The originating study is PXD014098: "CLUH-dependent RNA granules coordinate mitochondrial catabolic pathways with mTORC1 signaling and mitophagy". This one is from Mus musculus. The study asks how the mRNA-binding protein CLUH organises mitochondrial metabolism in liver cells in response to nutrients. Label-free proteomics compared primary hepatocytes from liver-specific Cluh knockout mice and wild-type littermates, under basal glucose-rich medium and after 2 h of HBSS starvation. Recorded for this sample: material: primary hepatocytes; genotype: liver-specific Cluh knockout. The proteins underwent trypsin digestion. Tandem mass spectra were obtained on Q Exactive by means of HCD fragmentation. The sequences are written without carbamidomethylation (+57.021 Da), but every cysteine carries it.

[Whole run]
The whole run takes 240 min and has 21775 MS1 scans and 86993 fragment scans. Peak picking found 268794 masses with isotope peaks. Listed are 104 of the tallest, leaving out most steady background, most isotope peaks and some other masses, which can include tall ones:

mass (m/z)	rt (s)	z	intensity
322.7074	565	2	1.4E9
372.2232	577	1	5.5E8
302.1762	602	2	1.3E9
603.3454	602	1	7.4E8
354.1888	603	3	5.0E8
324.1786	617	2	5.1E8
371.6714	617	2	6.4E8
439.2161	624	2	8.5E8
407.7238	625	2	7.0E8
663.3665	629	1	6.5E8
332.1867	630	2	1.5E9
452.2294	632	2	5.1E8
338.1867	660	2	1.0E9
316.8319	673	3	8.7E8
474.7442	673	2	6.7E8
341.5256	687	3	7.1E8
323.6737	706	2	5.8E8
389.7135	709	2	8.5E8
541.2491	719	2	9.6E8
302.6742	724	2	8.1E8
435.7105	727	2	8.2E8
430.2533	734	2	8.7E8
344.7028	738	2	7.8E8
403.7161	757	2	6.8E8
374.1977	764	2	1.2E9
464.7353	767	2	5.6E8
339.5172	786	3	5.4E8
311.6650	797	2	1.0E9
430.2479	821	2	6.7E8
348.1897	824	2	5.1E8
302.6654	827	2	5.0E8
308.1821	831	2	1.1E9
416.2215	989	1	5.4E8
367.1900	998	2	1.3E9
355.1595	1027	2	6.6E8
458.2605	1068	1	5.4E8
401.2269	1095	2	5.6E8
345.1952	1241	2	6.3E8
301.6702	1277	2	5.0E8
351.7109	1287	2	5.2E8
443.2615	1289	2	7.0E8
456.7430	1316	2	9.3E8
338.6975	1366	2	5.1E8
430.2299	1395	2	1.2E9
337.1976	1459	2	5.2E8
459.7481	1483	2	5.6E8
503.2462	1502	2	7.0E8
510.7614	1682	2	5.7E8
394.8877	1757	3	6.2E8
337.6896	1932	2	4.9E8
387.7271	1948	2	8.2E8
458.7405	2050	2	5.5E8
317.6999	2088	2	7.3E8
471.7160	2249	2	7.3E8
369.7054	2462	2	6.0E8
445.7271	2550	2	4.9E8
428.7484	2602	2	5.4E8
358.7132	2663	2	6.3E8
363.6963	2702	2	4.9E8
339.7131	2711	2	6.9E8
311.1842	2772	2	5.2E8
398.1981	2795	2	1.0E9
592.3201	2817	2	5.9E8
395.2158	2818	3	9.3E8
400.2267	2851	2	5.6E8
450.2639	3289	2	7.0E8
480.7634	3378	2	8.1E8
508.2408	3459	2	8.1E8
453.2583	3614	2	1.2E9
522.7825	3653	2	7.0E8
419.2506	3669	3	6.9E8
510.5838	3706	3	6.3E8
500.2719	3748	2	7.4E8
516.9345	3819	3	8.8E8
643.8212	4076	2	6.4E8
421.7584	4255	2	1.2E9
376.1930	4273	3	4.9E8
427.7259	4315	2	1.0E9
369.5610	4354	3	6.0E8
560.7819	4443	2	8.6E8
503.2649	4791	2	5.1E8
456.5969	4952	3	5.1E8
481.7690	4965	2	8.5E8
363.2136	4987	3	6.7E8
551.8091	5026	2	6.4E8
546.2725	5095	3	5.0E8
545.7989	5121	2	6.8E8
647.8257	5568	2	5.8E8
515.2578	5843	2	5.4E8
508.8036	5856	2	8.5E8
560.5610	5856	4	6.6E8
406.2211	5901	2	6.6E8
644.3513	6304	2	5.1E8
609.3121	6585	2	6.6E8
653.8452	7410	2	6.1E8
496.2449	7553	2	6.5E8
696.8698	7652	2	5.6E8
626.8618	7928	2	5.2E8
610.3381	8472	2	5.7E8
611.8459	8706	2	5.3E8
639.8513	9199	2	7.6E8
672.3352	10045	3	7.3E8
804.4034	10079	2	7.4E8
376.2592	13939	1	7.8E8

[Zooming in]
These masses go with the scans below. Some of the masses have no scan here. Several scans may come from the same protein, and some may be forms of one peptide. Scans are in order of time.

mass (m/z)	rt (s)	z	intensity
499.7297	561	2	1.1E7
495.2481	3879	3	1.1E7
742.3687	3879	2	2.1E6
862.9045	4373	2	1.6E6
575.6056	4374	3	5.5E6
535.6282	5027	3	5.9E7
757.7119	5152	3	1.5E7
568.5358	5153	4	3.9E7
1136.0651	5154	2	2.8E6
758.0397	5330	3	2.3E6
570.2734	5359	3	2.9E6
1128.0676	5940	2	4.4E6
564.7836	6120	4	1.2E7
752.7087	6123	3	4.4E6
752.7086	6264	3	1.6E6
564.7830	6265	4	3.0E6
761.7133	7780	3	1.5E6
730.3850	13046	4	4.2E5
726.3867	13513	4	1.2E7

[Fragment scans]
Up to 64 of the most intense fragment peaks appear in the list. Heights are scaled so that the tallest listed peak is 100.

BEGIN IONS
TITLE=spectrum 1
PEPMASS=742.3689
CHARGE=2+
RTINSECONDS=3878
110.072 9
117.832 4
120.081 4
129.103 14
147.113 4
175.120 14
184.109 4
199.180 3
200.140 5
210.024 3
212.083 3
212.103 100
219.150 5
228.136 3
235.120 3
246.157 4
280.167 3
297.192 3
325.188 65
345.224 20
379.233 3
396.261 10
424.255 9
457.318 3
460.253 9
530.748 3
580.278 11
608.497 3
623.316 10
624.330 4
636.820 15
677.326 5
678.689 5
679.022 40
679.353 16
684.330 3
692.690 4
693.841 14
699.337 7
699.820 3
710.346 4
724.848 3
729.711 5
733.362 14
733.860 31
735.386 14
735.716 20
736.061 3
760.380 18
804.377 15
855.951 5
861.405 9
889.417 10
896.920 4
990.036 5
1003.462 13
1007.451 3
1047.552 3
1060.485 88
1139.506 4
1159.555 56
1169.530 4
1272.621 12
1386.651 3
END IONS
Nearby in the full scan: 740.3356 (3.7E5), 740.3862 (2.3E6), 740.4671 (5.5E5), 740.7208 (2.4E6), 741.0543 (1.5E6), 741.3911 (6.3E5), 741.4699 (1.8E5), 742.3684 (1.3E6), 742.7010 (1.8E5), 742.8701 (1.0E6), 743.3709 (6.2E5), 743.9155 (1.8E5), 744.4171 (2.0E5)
Putative IDs:
1) PNIVGNEHYDVAR (99%)
Annotation:
Imm-H	110.072
y1	175.120
a2	184.109
internal NI-CO	200.140
b2	212.103
internal NI	228.136
y2	246.157
a3	297.192
b3	325.188
y3	345.224
a4	396.261
b4	424.255
y4	460.253
y9(2+)	530.748
y10(2+)	580.278
y5	623.316
y11(2+)	636.820
y12(2+)	693.841
p-H2O(2+)	733.362
p-NH3(2+)	733.860
y6	760.380
y7	889.417
y8	1003.462
b9-NH3	1007.451
y9	1060.485
b10	1139.506
y10	1159.555
y11	1272.621

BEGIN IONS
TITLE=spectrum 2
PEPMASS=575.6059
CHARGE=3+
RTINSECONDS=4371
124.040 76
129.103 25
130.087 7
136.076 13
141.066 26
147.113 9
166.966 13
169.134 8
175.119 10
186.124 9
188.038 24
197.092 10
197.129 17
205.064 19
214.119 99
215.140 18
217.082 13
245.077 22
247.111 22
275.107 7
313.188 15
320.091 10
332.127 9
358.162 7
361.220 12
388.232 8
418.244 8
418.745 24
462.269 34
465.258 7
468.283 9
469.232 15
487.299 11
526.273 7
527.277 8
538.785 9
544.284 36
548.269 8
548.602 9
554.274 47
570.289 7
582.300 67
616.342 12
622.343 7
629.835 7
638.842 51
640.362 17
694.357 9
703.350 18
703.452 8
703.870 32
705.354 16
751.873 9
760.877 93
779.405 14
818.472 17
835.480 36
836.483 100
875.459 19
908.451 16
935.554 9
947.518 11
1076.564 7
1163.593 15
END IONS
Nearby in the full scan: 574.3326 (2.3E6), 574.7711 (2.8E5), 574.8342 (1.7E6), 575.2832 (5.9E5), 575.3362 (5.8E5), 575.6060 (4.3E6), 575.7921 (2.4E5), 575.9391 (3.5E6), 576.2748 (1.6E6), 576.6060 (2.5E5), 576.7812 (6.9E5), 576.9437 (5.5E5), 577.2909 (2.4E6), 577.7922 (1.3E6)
Putative IDs:
1) GM(+15.99)DELSEEDKLTVSR (99%)
Annotation:
b2-CH4SO	141.066
y1	175.119
b2	205.064
b3	320.091
internal DEL	358.162
y3	361.220
y4	462.269
y8-H2O(2+)	465.258
y9(2+)	538.785
p-CH4SO(3+)	554.274
y10(2+)	582.300
y11-H2O(2+)	629.835
y11(2+)	638.842
y12-H2O(2+)	694.357
y6	703.452
y13-H2O(2+)	751.873
y13(2+)	760.877
y7	818.472
y8	947.518
y9	1076.564
y10	1163.593

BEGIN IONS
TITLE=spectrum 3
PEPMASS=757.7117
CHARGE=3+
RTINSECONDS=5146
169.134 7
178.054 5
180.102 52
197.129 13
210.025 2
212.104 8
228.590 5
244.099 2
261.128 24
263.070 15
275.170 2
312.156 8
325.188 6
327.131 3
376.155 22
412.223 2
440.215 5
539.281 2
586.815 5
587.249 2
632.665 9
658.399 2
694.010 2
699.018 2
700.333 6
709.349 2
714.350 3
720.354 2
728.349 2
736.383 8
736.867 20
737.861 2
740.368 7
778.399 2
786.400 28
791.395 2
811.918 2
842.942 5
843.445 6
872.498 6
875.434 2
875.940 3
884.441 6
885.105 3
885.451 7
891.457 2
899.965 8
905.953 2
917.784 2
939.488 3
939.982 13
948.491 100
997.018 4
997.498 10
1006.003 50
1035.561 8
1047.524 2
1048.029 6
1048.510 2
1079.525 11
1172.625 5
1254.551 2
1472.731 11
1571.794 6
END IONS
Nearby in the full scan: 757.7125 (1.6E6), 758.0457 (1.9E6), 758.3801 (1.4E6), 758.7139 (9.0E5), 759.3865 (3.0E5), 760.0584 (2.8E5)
Putative IDs:
1) IM(+15.99)DPNIVGNEHYDVARGVQK (99%)
Annotation:
b2-CH4SO	197.129
internal PN	212.104
b2	261.128
internal M(+15.99)D	263.070
y2	275.170
b3-CH4SO	312.156
internal PNI	325.188
internal DPN	327.131
b3	376.155
internal DPNI	440.215
y10(2+)	586.815
b5	587.249
y17(3+)	632.665
y6	658.399
b6	700.333
y13-NH3(2+)	728.349
p-CH4SO(3+)	736.383
y13(2+)	736.867
y14(2+)	786.400
y15(2+)	842.942
y15(2+) 13C	843.445
y8	872.498
y16-NH3(2+)	891.457
y16(2+)	899.965
y17-H2O(2+)	939.488
y17-NH3(2+)	939.982
y17(2+)	948.491
y18-NH3(2+)	997.498
y18(2+)	1006.003
y9	1035.561
y19-CH4SO(2+)	1047.524
y19(2+)	1079.525
y10	1172.625
y13	1472.731
y14	1571.794

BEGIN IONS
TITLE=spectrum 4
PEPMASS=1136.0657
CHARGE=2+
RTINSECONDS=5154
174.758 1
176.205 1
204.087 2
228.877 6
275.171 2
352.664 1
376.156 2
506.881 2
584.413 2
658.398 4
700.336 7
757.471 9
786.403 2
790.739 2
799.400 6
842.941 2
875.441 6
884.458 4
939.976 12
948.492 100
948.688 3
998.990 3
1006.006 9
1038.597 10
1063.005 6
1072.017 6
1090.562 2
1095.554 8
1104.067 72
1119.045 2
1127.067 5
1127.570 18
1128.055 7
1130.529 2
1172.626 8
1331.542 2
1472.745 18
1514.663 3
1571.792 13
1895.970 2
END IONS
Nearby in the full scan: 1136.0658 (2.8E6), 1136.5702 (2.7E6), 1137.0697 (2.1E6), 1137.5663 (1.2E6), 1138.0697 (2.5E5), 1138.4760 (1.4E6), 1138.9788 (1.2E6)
The same neutral mass as scan 3, in a different charge state and at about the same time. The peaks in common include scan 3's y6, y10, y13, y14, y14(2+), y15(2+), y17(2+) and y18(2+).
Putative IDs:
1) IM(+15.99)DPNIVGNEHYDVARGVQK (99%)
Annotation:
y2	275.171
b3	376.156
y6	658.398
b6	700.336
y7	757.471
y14(2+)	786.403
b7	799.400
y15(2+)	842.941
y17-NH3(2+)	939.976
y17(2+)	948.492
b18(2+)	998.990
y18(2+)	1006.006
b19(2+)	1063.005
p-CH4SO(2+)	1104.067
p-H2O(2+)	1127.067
p-NH3(2+)	1127.570
y10	1172.626
y13	1472.745
b13	1514.663
y14	1571.792
y17	1895.970

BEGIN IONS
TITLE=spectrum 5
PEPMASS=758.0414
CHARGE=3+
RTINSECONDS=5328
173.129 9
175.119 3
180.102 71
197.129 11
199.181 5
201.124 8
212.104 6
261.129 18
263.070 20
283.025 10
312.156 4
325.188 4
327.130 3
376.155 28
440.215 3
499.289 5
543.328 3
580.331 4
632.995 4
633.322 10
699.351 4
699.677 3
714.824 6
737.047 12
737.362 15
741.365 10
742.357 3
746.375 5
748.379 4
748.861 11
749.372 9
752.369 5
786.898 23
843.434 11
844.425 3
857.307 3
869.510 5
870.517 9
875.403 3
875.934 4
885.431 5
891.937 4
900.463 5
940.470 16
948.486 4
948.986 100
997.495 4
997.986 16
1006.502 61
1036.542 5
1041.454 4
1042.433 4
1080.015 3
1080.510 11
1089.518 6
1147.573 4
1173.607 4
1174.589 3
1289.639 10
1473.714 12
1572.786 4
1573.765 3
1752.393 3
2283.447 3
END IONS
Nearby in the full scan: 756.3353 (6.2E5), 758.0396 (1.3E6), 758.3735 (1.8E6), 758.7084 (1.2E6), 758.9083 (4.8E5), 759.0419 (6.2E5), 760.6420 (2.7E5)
Against scan 4, the neutral mass is about 0.99 Da heavier. The peaks in common include scan 4's b3. Moved by the same mass, divided by the ion's charge: that scan's y10 to 1173.607, y13 to 1473.714, y14 to 1572.786, y14(2+) to 786.898, y15(2+) to 843.434.
Putative IDs:
1) IM(+15.99)DPNIVGNEHYDVARGVQ(+0.98)K (75%)
Annotation:
b2-CH4SO	197.129
internal PN	212.104
b2	261.129
internal M(+15.99)D	263.070
b3-CH4SO	312.156
internal PNI	325.188
internal DPN	327.130
b3	376.155
internal DPNI	440.215
y17(3+)	632.995
y13(2+)	737.362
p-NH3(3+)	752.369
y14(2+)	786.898
y15(2+)	843.434
y16-NH3(2+)	891.937
y16(2+)	900.463
y17-NH3(2+)	940.470
y17(2+)	948.986
y18-H2O(2+)	997.495
y18-NH3(2+)	997.986
y18(2+)	1006.502
y9	1036.542
y19(2+)	1080.015
y10	1173.607
y13	1473.714
y14	1572.786

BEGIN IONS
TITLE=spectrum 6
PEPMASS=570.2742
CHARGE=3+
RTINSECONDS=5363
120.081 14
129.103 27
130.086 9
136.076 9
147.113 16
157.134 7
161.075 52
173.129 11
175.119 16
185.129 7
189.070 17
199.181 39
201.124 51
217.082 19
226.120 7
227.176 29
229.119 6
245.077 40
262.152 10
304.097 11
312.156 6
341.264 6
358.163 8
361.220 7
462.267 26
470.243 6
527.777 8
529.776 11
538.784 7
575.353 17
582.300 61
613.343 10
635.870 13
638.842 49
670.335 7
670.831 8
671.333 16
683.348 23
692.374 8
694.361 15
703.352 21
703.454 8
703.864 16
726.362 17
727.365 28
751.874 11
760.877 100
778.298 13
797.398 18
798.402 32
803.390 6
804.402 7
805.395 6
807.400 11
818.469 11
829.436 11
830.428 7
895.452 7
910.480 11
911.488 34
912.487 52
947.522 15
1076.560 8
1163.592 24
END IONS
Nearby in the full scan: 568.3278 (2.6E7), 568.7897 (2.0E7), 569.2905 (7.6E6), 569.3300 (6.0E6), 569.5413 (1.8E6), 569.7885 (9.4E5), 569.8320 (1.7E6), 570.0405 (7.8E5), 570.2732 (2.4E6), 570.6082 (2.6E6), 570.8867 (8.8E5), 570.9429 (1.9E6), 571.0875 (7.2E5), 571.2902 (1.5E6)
Compared with scan 2, the neutral mass is about 16.00 Da lighter. Shared peaks include that scan's y7, y8, y9, y9(2+), y10, y10(2+), y11(2+) and y13(2+). Moved by the same mass: scan 2's b2 to 189.070, b3 to 304.097.
Putative IDs:
1) GMDELSEEDKLTVSR (99%)
Annotation:
a2	161.075
internal LS-CO	173.129
y1	175.119
b2	189.070
internal LS	201.124
internal SE	217.082
internal DE	245.077
y2	262.152
b3	304.097
internal DEL	358.163
y3	361.220
y4	462.267
y9-H2O(2+)	529.776
y9(2+)	538.784
y5	575.353
y10(2+)	582.300
y11(2+)	638.842
y12-H2O(2+)	694.361
y6	703.454
y13-H2O(2+)	751.874
y13(2+)	760.877
y7	818.469
y8	947.522
y9	1076.560
y10	1163.592

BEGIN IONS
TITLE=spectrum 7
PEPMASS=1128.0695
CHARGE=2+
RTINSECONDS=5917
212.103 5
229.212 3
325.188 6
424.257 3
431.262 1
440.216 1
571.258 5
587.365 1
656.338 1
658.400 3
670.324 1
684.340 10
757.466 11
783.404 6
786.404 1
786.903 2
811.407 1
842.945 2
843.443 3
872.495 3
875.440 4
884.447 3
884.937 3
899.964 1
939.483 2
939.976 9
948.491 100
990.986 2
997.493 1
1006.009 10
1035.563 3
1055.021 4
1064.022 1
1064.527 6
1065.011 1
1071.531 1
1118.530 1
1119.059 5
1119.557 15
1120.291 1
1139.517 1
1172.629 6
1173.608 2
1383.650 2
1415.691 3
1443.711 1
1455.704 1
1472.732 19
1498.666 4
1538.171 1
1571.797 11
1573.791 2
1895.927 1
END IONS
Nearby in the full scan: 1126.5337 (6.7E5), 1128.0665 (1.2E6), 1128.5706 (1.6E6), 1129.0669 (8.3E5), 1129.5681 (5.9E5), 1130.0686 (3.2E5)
Against scan 3, the neutral mass is about 15.99 Da lighter. The peaks in common include that scan's y10, y13, y14, y14(2+), y15(2+), y16(2+), y17(2+) and y18(2+). Shifted by that mass, divided by the ion's charge: scan 3's b5 to 571.258, b6 to 684.340, y19(2+) to 1071.531.
Putative IDs:
1) IMDPNIVGNEHYDVARGVQK (99%)
Annotation:
internal PN	212.103
internal PNI	325.188
internal PNIV	424.257
y4	431.262
internal DPNI	440.216
b5	571.258
y5	587.365
y6	658.400
b6	684.340
y7	757.466
b7	783.404
y14(2+)	786.404
y14(2+) 13C	786.903
y15(2+)	842.945
y15(2+) 13C	843.443
y8	872.495
y16(2+)	899.964
y17-H2O(2+)	939.483
y17-NH3(2+)	939.976
y17(2+)	948.491
b18(2+)	990.986
y18-NH3(2+)	997.493
y18(2+)	1006.009
y9	1035.563
b19(2+)	1055.021
y19(2+)	1071.531
p-H2O(2+)	1119.059
p-NH3(2+)	1119.557
y10	1172.629
b12	1383.650
y12	1415.691
y13-NH3	1455.704
y13	1472.732
b13	1498.666
y14	1571.797

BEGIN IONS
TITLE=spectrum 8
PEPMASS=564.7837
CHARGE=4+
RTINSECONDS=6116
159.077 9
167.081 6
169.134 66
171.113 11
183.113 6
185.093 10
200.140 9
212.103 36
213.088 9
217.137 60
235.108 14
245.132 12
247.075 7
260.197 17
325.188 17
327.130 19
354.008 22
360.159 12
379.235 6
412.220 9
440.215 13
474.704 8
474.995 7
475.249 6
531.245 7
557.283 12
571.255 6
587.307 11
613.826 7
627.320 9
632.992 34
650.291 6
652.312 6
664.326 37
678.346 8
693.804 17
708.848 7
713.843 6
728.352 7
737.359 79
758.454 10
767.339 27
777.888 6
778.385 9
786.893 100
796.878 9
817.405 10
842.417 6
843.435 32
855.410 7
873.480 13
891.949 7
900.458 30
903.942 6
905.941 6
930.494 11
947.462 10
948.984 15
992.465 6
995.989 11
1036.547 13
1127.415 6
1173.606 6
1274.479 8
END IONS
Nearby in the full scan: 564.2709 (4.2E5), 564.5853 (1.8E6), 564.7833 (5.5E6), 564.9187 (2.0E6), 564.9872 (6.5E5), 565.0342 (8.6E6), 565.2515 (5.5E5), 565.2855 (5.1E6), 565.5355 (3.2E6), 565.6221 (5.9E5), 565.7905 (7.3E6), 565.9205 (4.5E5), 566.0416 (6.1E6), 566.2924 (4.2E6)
Relative to scan 7, this peptide measures about 0.98 Da heavier. Shared peaks include that scan's b5. Moved by the same mass, divided by the ion's charge: scan 7's y7 to 758.454, y8 to 873.480, y9 to 1036.547, y10 to 1173.606, y14(2+) to 786.893.
Putative IDs:
1) IMDPNIVGNEHYDVARGVQ(+0.98)K (95%)
Annotation:
internal VA	171.113
internal DP-CO	185.093
internal PN	212.103
internal DP	213.088
a2	217.137
b2	245.132
internal MD	247.075
internal PNI	325.188
internal DPN	327.130
b3	360.159
internal DPNI	440.215
y17(4+)	474.995
y17(4+) 13C	475.249
b5	571.255
y10(2+)	587.307
y17(3+)	632.992
y12(2+)	708.848
y13-H2O(2+)	728.352
y13(2+)	737.359
y7	758.454
y14-H2O(2+)	777.888
y14-NH3(2+)	778.385
y14(2+)	786.893
y15(2+)	843.435
y8	873.480
y16-NH3(2+)	891.949
y16(2+)	900.458
b16-H2O(2+)	903.942
y17(2+)	948.984
y9	1036.547
y10	1173.606

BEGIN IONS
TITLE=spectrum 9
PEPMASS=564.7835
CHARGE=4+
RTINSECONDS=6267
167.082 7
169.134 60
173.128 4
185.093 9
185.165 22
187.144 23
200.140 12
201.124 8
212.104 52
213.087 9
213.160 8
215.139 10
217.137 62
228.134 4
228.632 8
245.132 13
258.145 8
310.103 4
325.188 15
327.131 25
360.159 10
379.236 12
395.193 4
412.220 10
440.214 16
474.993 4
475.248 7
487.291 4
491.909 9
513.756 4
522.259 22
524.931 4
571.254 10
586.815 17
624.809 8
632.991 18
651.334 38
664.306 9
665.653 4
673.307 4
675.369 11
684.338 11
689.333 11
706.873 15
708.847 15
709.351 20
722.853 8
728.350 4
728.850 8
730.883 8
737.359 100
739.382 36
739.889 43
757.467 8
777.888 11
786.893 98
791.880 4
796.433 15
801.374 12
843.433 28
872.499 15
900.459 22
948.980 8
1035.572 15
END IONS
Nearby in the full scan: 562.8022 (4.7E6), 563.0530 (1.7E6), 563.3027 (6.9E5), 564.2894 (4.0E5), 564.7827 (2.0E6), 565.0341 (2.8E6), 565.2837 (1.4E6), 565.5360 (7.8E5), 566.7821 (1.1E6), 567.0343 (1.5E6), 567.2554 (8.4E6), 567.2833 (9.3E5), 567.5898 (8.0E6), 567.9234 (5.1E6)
Same precursor as scan 8, but 3 min later. A modification may sit on another residue here, which would move the fragments between the two sites. Shared peaks include scan 8's y12(2+), y13(2+), y14(2+), y15(2+), y16(2+), y17(2+), y17(3+) and y17(4+).
Putative IDs:
1) IMDPNIVGN(+0.98)EHYDVARGVQK (99%)
Annotation:
internal DP-CO	185.093
internal IV-CO	185.165
internal NI-CO	200.140
internal PN	212.104
internal DP	213.087
internal IV	213.160
a2	217.137
internal NI	228.134
b2	245.132
y2-NH3	258.145
internal PNI	325.188
internal DPN	327.131
b3	360.159
y7(2+)	379.236
internal DPNI	440.214
y17(4+)	474.993
y17(4+) 13C	475.248
y13(3+)	491.909
y14(3+)	524.931
b5	571.254
y10(2+)	586.815
y17(3+)	632.991
y11(2+)	651.334
b6	684.338
y12(2+)	708.847
y12(2+) 13C	709.351
y13-H2O(2+)	728.350
y13-NH3(2+)	728.850
y13(2+)	737.359
y7	757.467
y14-H2O(2+)	777.888
y14(2+)	786.893
y15(2+)	843.433
y8	872.499
y16(2+)	900.459
y17(2+)	948.980

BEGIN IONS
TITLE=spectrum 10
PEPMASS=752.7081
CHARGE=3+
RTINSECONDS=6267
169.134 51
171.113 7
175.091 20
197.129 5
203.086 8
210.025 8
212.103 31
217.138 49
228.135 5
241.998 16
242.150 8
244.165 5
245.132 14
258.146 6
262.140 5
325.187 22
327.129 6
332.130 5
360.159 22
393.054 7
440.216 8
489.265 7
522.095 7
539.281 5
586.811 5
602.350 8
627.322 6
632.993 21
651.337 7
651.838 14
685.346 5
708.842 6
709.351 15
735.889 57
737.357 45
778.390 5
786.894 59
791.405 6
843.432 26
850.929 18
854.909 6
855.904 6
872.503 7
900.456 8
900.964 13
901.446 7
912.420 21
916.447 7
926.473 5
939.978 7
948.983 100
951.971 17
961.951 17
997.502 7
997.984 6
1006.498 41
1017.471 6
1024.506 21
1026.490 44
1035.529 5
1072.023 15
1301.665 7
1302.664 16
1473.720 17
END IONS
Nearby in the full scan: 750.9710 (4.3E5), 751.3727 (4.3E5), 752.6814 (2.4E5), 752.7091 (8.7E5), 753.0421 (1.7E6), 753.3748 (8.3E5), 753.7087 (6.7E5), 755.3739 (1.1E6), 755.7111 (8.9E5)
The same neutral mass as scan 9, in a different charge state and at about the same time. The peaks in common include scan 9's y11(2+), y12(2+), y13(2+), y14(2+), y15(2+), y16(2+), y17(2+) and y17(3+).
Putative IDs:
1) IMDPNIVGN(+0.98)EHYDVARGVQK (98%)
Annotation:
internal VA	171.113
internal PN	212.103
a2	217.138
internal NI	228.135
b2	245.132
y2-NH3	258.146
internal PNI	325.187
internal DPN	327.129
b3	360.159
internal DPNI	440.216
y10(2+)	586.811
y17(3+)	632.993
y11(2+)	651.337
y12(2+)	708.842
y13(2+)	737.357
y14-NH3(2+)	778.390
y14(2+)	786.894
y15(2+)	843.432
y8	872.503
y16(2+)	900.456
y16(2+) 13C	900.964
y17-H2O(2+)	939.978
y17(2+)	948.983
y18-H2O(2+)	997.502
y18-NH3(2+)	997.984
y18(2+)	1006.498
y19(2+)	1072.023
y11	1301.665
y13	1473.720

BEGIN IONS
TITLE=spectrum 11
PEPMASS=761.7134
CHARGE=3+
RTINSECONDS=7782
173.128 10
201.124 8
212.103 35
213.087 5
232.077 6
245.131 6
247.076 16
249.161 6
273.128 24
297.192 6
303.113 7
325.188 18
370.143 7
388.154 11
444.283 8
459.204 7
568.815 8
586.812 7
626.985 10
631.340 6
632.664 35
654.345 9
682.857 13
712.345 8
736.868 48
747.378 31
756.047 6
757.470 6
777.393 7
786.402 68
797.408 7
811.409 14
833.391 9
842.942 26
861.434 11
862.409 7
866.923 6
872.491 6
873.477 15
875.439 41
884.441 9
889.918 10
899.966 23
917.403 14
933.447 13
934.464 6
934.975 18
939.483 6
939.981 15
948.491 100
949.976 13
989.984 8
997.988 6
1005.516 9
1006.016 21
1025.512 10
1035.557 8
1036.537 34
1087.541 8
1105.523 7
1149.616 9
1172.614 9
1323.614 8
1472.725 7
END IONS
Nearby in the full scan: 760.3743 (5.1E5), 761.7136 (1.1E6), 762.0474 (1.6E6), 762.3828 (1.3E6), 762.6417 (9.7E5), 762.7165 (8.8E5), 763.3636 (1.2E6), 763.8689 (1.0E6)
Against scan 7, this peptide measures about 27.99 Da heavier. The peaks in common include scan 7's y9, y10, y13, y14(2+), y15(2+), y16(2+), y17(2+) and y18(2+). Moved by the same mass: scan 7's b7 to 811.409.
Putative IDs:
1) (+27.99)-IMDPNIVGNEHYDVARGVQK (65%)
Annotation:
internal PN	212.103
internal DP	213.087
a2	245.131
internal MD	247.076
b2	273.128
internal PNI	325.188
b3-H2O	370.143
b3	388.154
y10(2+)	586.812
y17(3+)	632.664
y13(2+)	736.868
y7	757.470
y14-H2O(2+)	777.393
y14(2+)	786.402
b7	811.409
y15(2+)	842.942
y8	872.491
y16(2+)	899.966
y17-H2O(2+)	939.483
y17-NH3(2+)	939.981
y17(2+)	948.491
y18(2+)	1006.016
y9	1035.557
y10	1172.614
y13	1472.725

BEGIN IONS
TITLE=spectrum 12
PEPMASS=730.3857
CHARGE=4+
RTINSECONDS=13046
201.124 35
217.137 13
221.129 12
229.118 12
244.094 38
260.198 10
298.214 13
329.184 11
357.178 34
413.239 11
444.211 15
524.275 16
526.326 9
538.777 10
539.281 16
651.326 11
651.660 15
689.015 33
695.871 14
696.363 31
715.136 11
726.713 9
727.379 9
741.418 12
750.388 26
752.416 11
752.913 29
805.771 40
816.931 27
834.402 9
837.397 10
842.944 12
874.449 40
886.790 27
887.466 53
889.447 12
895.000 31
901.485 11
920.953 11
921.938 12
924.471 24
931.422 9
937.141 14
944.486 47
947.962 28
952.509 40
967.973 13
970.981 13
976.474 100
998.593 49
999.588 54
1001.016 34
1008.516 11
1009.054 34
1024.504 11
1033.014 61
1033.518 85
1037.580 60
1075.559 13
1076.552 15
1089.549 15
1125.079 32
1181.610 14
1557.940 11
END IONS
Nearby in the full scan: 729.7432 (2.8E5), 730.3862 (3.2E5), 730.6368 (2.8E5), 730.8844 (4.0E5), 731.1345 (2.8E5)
Putative IDs:
1) SLQDIIAILGM(+15.99)DELSEEDKLTVSRAR (99%)
Annotation:
b2	201.124
internal IIA	298.214
b3	329.184
internal LQD	357.178
internal DIIA	413.239
b4	444.211
b5-H2O	539.281
y17(3+)	651.326
y17(3+) 13C	651.660
y18(3+)	689.015
y12(2+)	695.871
y19(3+)	726.713
b7	741.418
y20(3+)	750.388
y13(2+)	752.416
y14(2+)	816.931
y15(2+)	874.449
y25(3+)	944.486
y16(2+)	947.962
y17-NH3(2+)	967.973
y17(2+)	976.474
y18-CH4SO(2+)	1001.016
y18-NH3(2+)	1024.504
y18(2+)	1033.014
y18(2+) 13C	1033.518
y19(2+)	1089.549
y20(2+)	1125.079
y21(2+)	1181.610

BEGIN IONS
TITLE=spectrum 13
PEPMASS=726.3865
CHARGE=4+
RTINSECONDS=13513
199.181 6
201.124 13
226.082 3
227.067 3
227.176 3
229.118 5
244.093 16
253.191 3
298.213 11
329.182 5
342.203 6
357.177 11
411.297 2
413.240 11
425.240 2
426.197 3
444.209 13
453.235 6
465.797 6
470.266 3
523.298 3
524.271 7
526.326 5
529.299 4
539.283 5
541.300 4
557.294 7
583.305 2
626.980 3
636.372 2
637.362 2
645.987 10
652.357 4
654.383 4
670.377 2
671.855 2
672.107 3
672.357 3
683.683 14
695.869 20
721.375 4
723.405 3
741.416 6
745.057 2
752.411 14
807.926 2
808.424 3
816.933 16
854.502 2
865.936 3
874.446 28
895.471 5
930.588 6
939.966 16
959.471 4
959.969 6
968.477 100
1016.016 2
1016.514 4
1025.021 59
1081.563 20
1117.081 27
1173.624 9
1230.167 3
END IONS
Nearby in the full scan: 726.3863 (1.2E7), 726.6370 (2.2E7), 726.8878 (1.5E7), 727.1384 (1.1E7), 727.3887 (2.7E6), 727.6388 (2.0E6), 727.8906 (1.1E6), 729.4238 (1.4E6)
Compared with scan 12, this peptide measures about 16.00 Da lighter. The peaks in common include scan 12's b2, b3, b4, b7, y12(2+), y13(2+), y14(2+) and y15(2+). Shifted by that mass, divided by the ion's charge: scan 12's y16(2+) to 939.966, y17(2+) to 968.477, y17(3+) to 645.987, y18(2+) to 1025.021, y18(3+) to 683.683.
Putative IDs:
1) SLQDIIAILGMDELSEEDKLTVSRAR (99%)
Annotation:
internal II-CO	199.181
b2	201.124
internal II	227.176
internal DI	229.118
internal QD	244.093
internal IIA	298.213
b3	329.182
internal DII	342.203
internal LQD	357.177
internal IIAI	411.297
internal DIIA	413.240
b4-H2O	426.197
b4	444.209
y8(2+)	465.797
internal LQDI	470.266
a5	529.299
b5-H2O	539.283
b5	557.294
y15(3+)	583.305
y16(3+)	626.980
y17(3+)	645.987
y11(2+)	652.357
b6	670.377
y18(3+)	683.683
y12(2+)	695.869
y19(3+)	721.375
b7-H2O	723.405
b7	741.416
y20(3+)	745.057
y13(2+)	752.411
y14-H2O(2+)	807.926
y14-NH3(2+)	808.424
y14(2+)	816.933
b8	854.502
y15-NH3(2+)	865.936
y15(2+)	874.446
y8	930.588
y16(2+)	939.966
y17-H2O(2+)	959.471
y17-NH3(2+)	959.969
y17(2+)	968.477
y18-H2O(2+)	1016.016
y18-NH3(2+)	1016.514
y18(2+)	1025.021
y19(2+)	1081.563
y20(2+)	1117.081
y21(2+)	1173.624
y22(2+)	1230.167

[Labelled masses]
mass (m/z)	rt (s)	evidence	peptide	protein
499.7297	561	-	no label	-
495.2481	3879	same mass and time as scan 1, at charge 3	PNIVGNEHYDVAR	Atp5f1b
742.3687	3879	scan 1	PNIVGNEHYDVAR	Atp5f1b
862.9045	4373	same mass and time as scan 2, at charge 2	GM(+15.99)DELSEEDKLTVSR	Atp5f1b
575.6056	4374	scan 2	GM(+15.99)DELSEEDKLTVSR	Atp5f1b
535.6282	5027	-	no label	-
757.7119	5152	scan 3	IM(+15.99)DPNIVGNEHYDVARGVQK	Atp5f1b
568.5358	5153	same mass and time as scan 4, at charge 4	IM(+15.99)DPNIVGNEHYDVARGVQK	Atp5f1b
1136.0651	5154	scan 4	IM(+15.99)DPNIVGNEHYDVARGVQK	Atp5f1b
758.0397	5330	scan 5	IM(+15.99)DPNIVGNEHYDVARGVQ(+0.98)K (uncertain)	Atp5f1b, if the peptide is right
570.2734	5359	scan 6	GMDELSEEDKLTVSR	Atp5f1b
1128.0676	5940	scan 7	IMDPNIVGNEHYDVARGVQK	Atp5f1b
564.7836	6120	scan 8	IMDPNIVGNEHYDVARGVQ(+0.98)K	Atp5f1b
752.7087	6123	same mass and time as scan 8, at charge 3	IMDPNIVGNEHYDVARGVQ(+0.98)K	Atp5f1b
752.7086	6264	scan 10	IMDPNIVGN(+0.98)EHYDVARGVQK	Atp5f1b
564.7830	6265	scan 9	IMDPNIVGN(+0.98)EHYDVARGVQK	Atp5f1b
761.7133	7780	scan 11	(+27.99)-IMDPNIVGNEHYDVARGVQK (uncertain)	Atp5f1b, if the peptide is right
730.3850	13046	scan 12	SLQDIIAILGM(+15.99)DELSEEDKLTVSRAR	Atp5f1b
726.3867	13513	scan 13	SLQDIIAILGMDELSEEDKLTVSRAR	Atp5f1b

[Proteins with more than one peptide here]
- Scans 1, 2, 3, 4, 6, 7, 8, 9, 10, 12 and 13: 4 peptides of ATP synthase F(1) complex catalytic subunit beta, mitochondrial (Atp5f1b, P56480). These scans cover residues 407-426 and 433-458 of its 529 residues. Scans 5 and 11 may belong here too.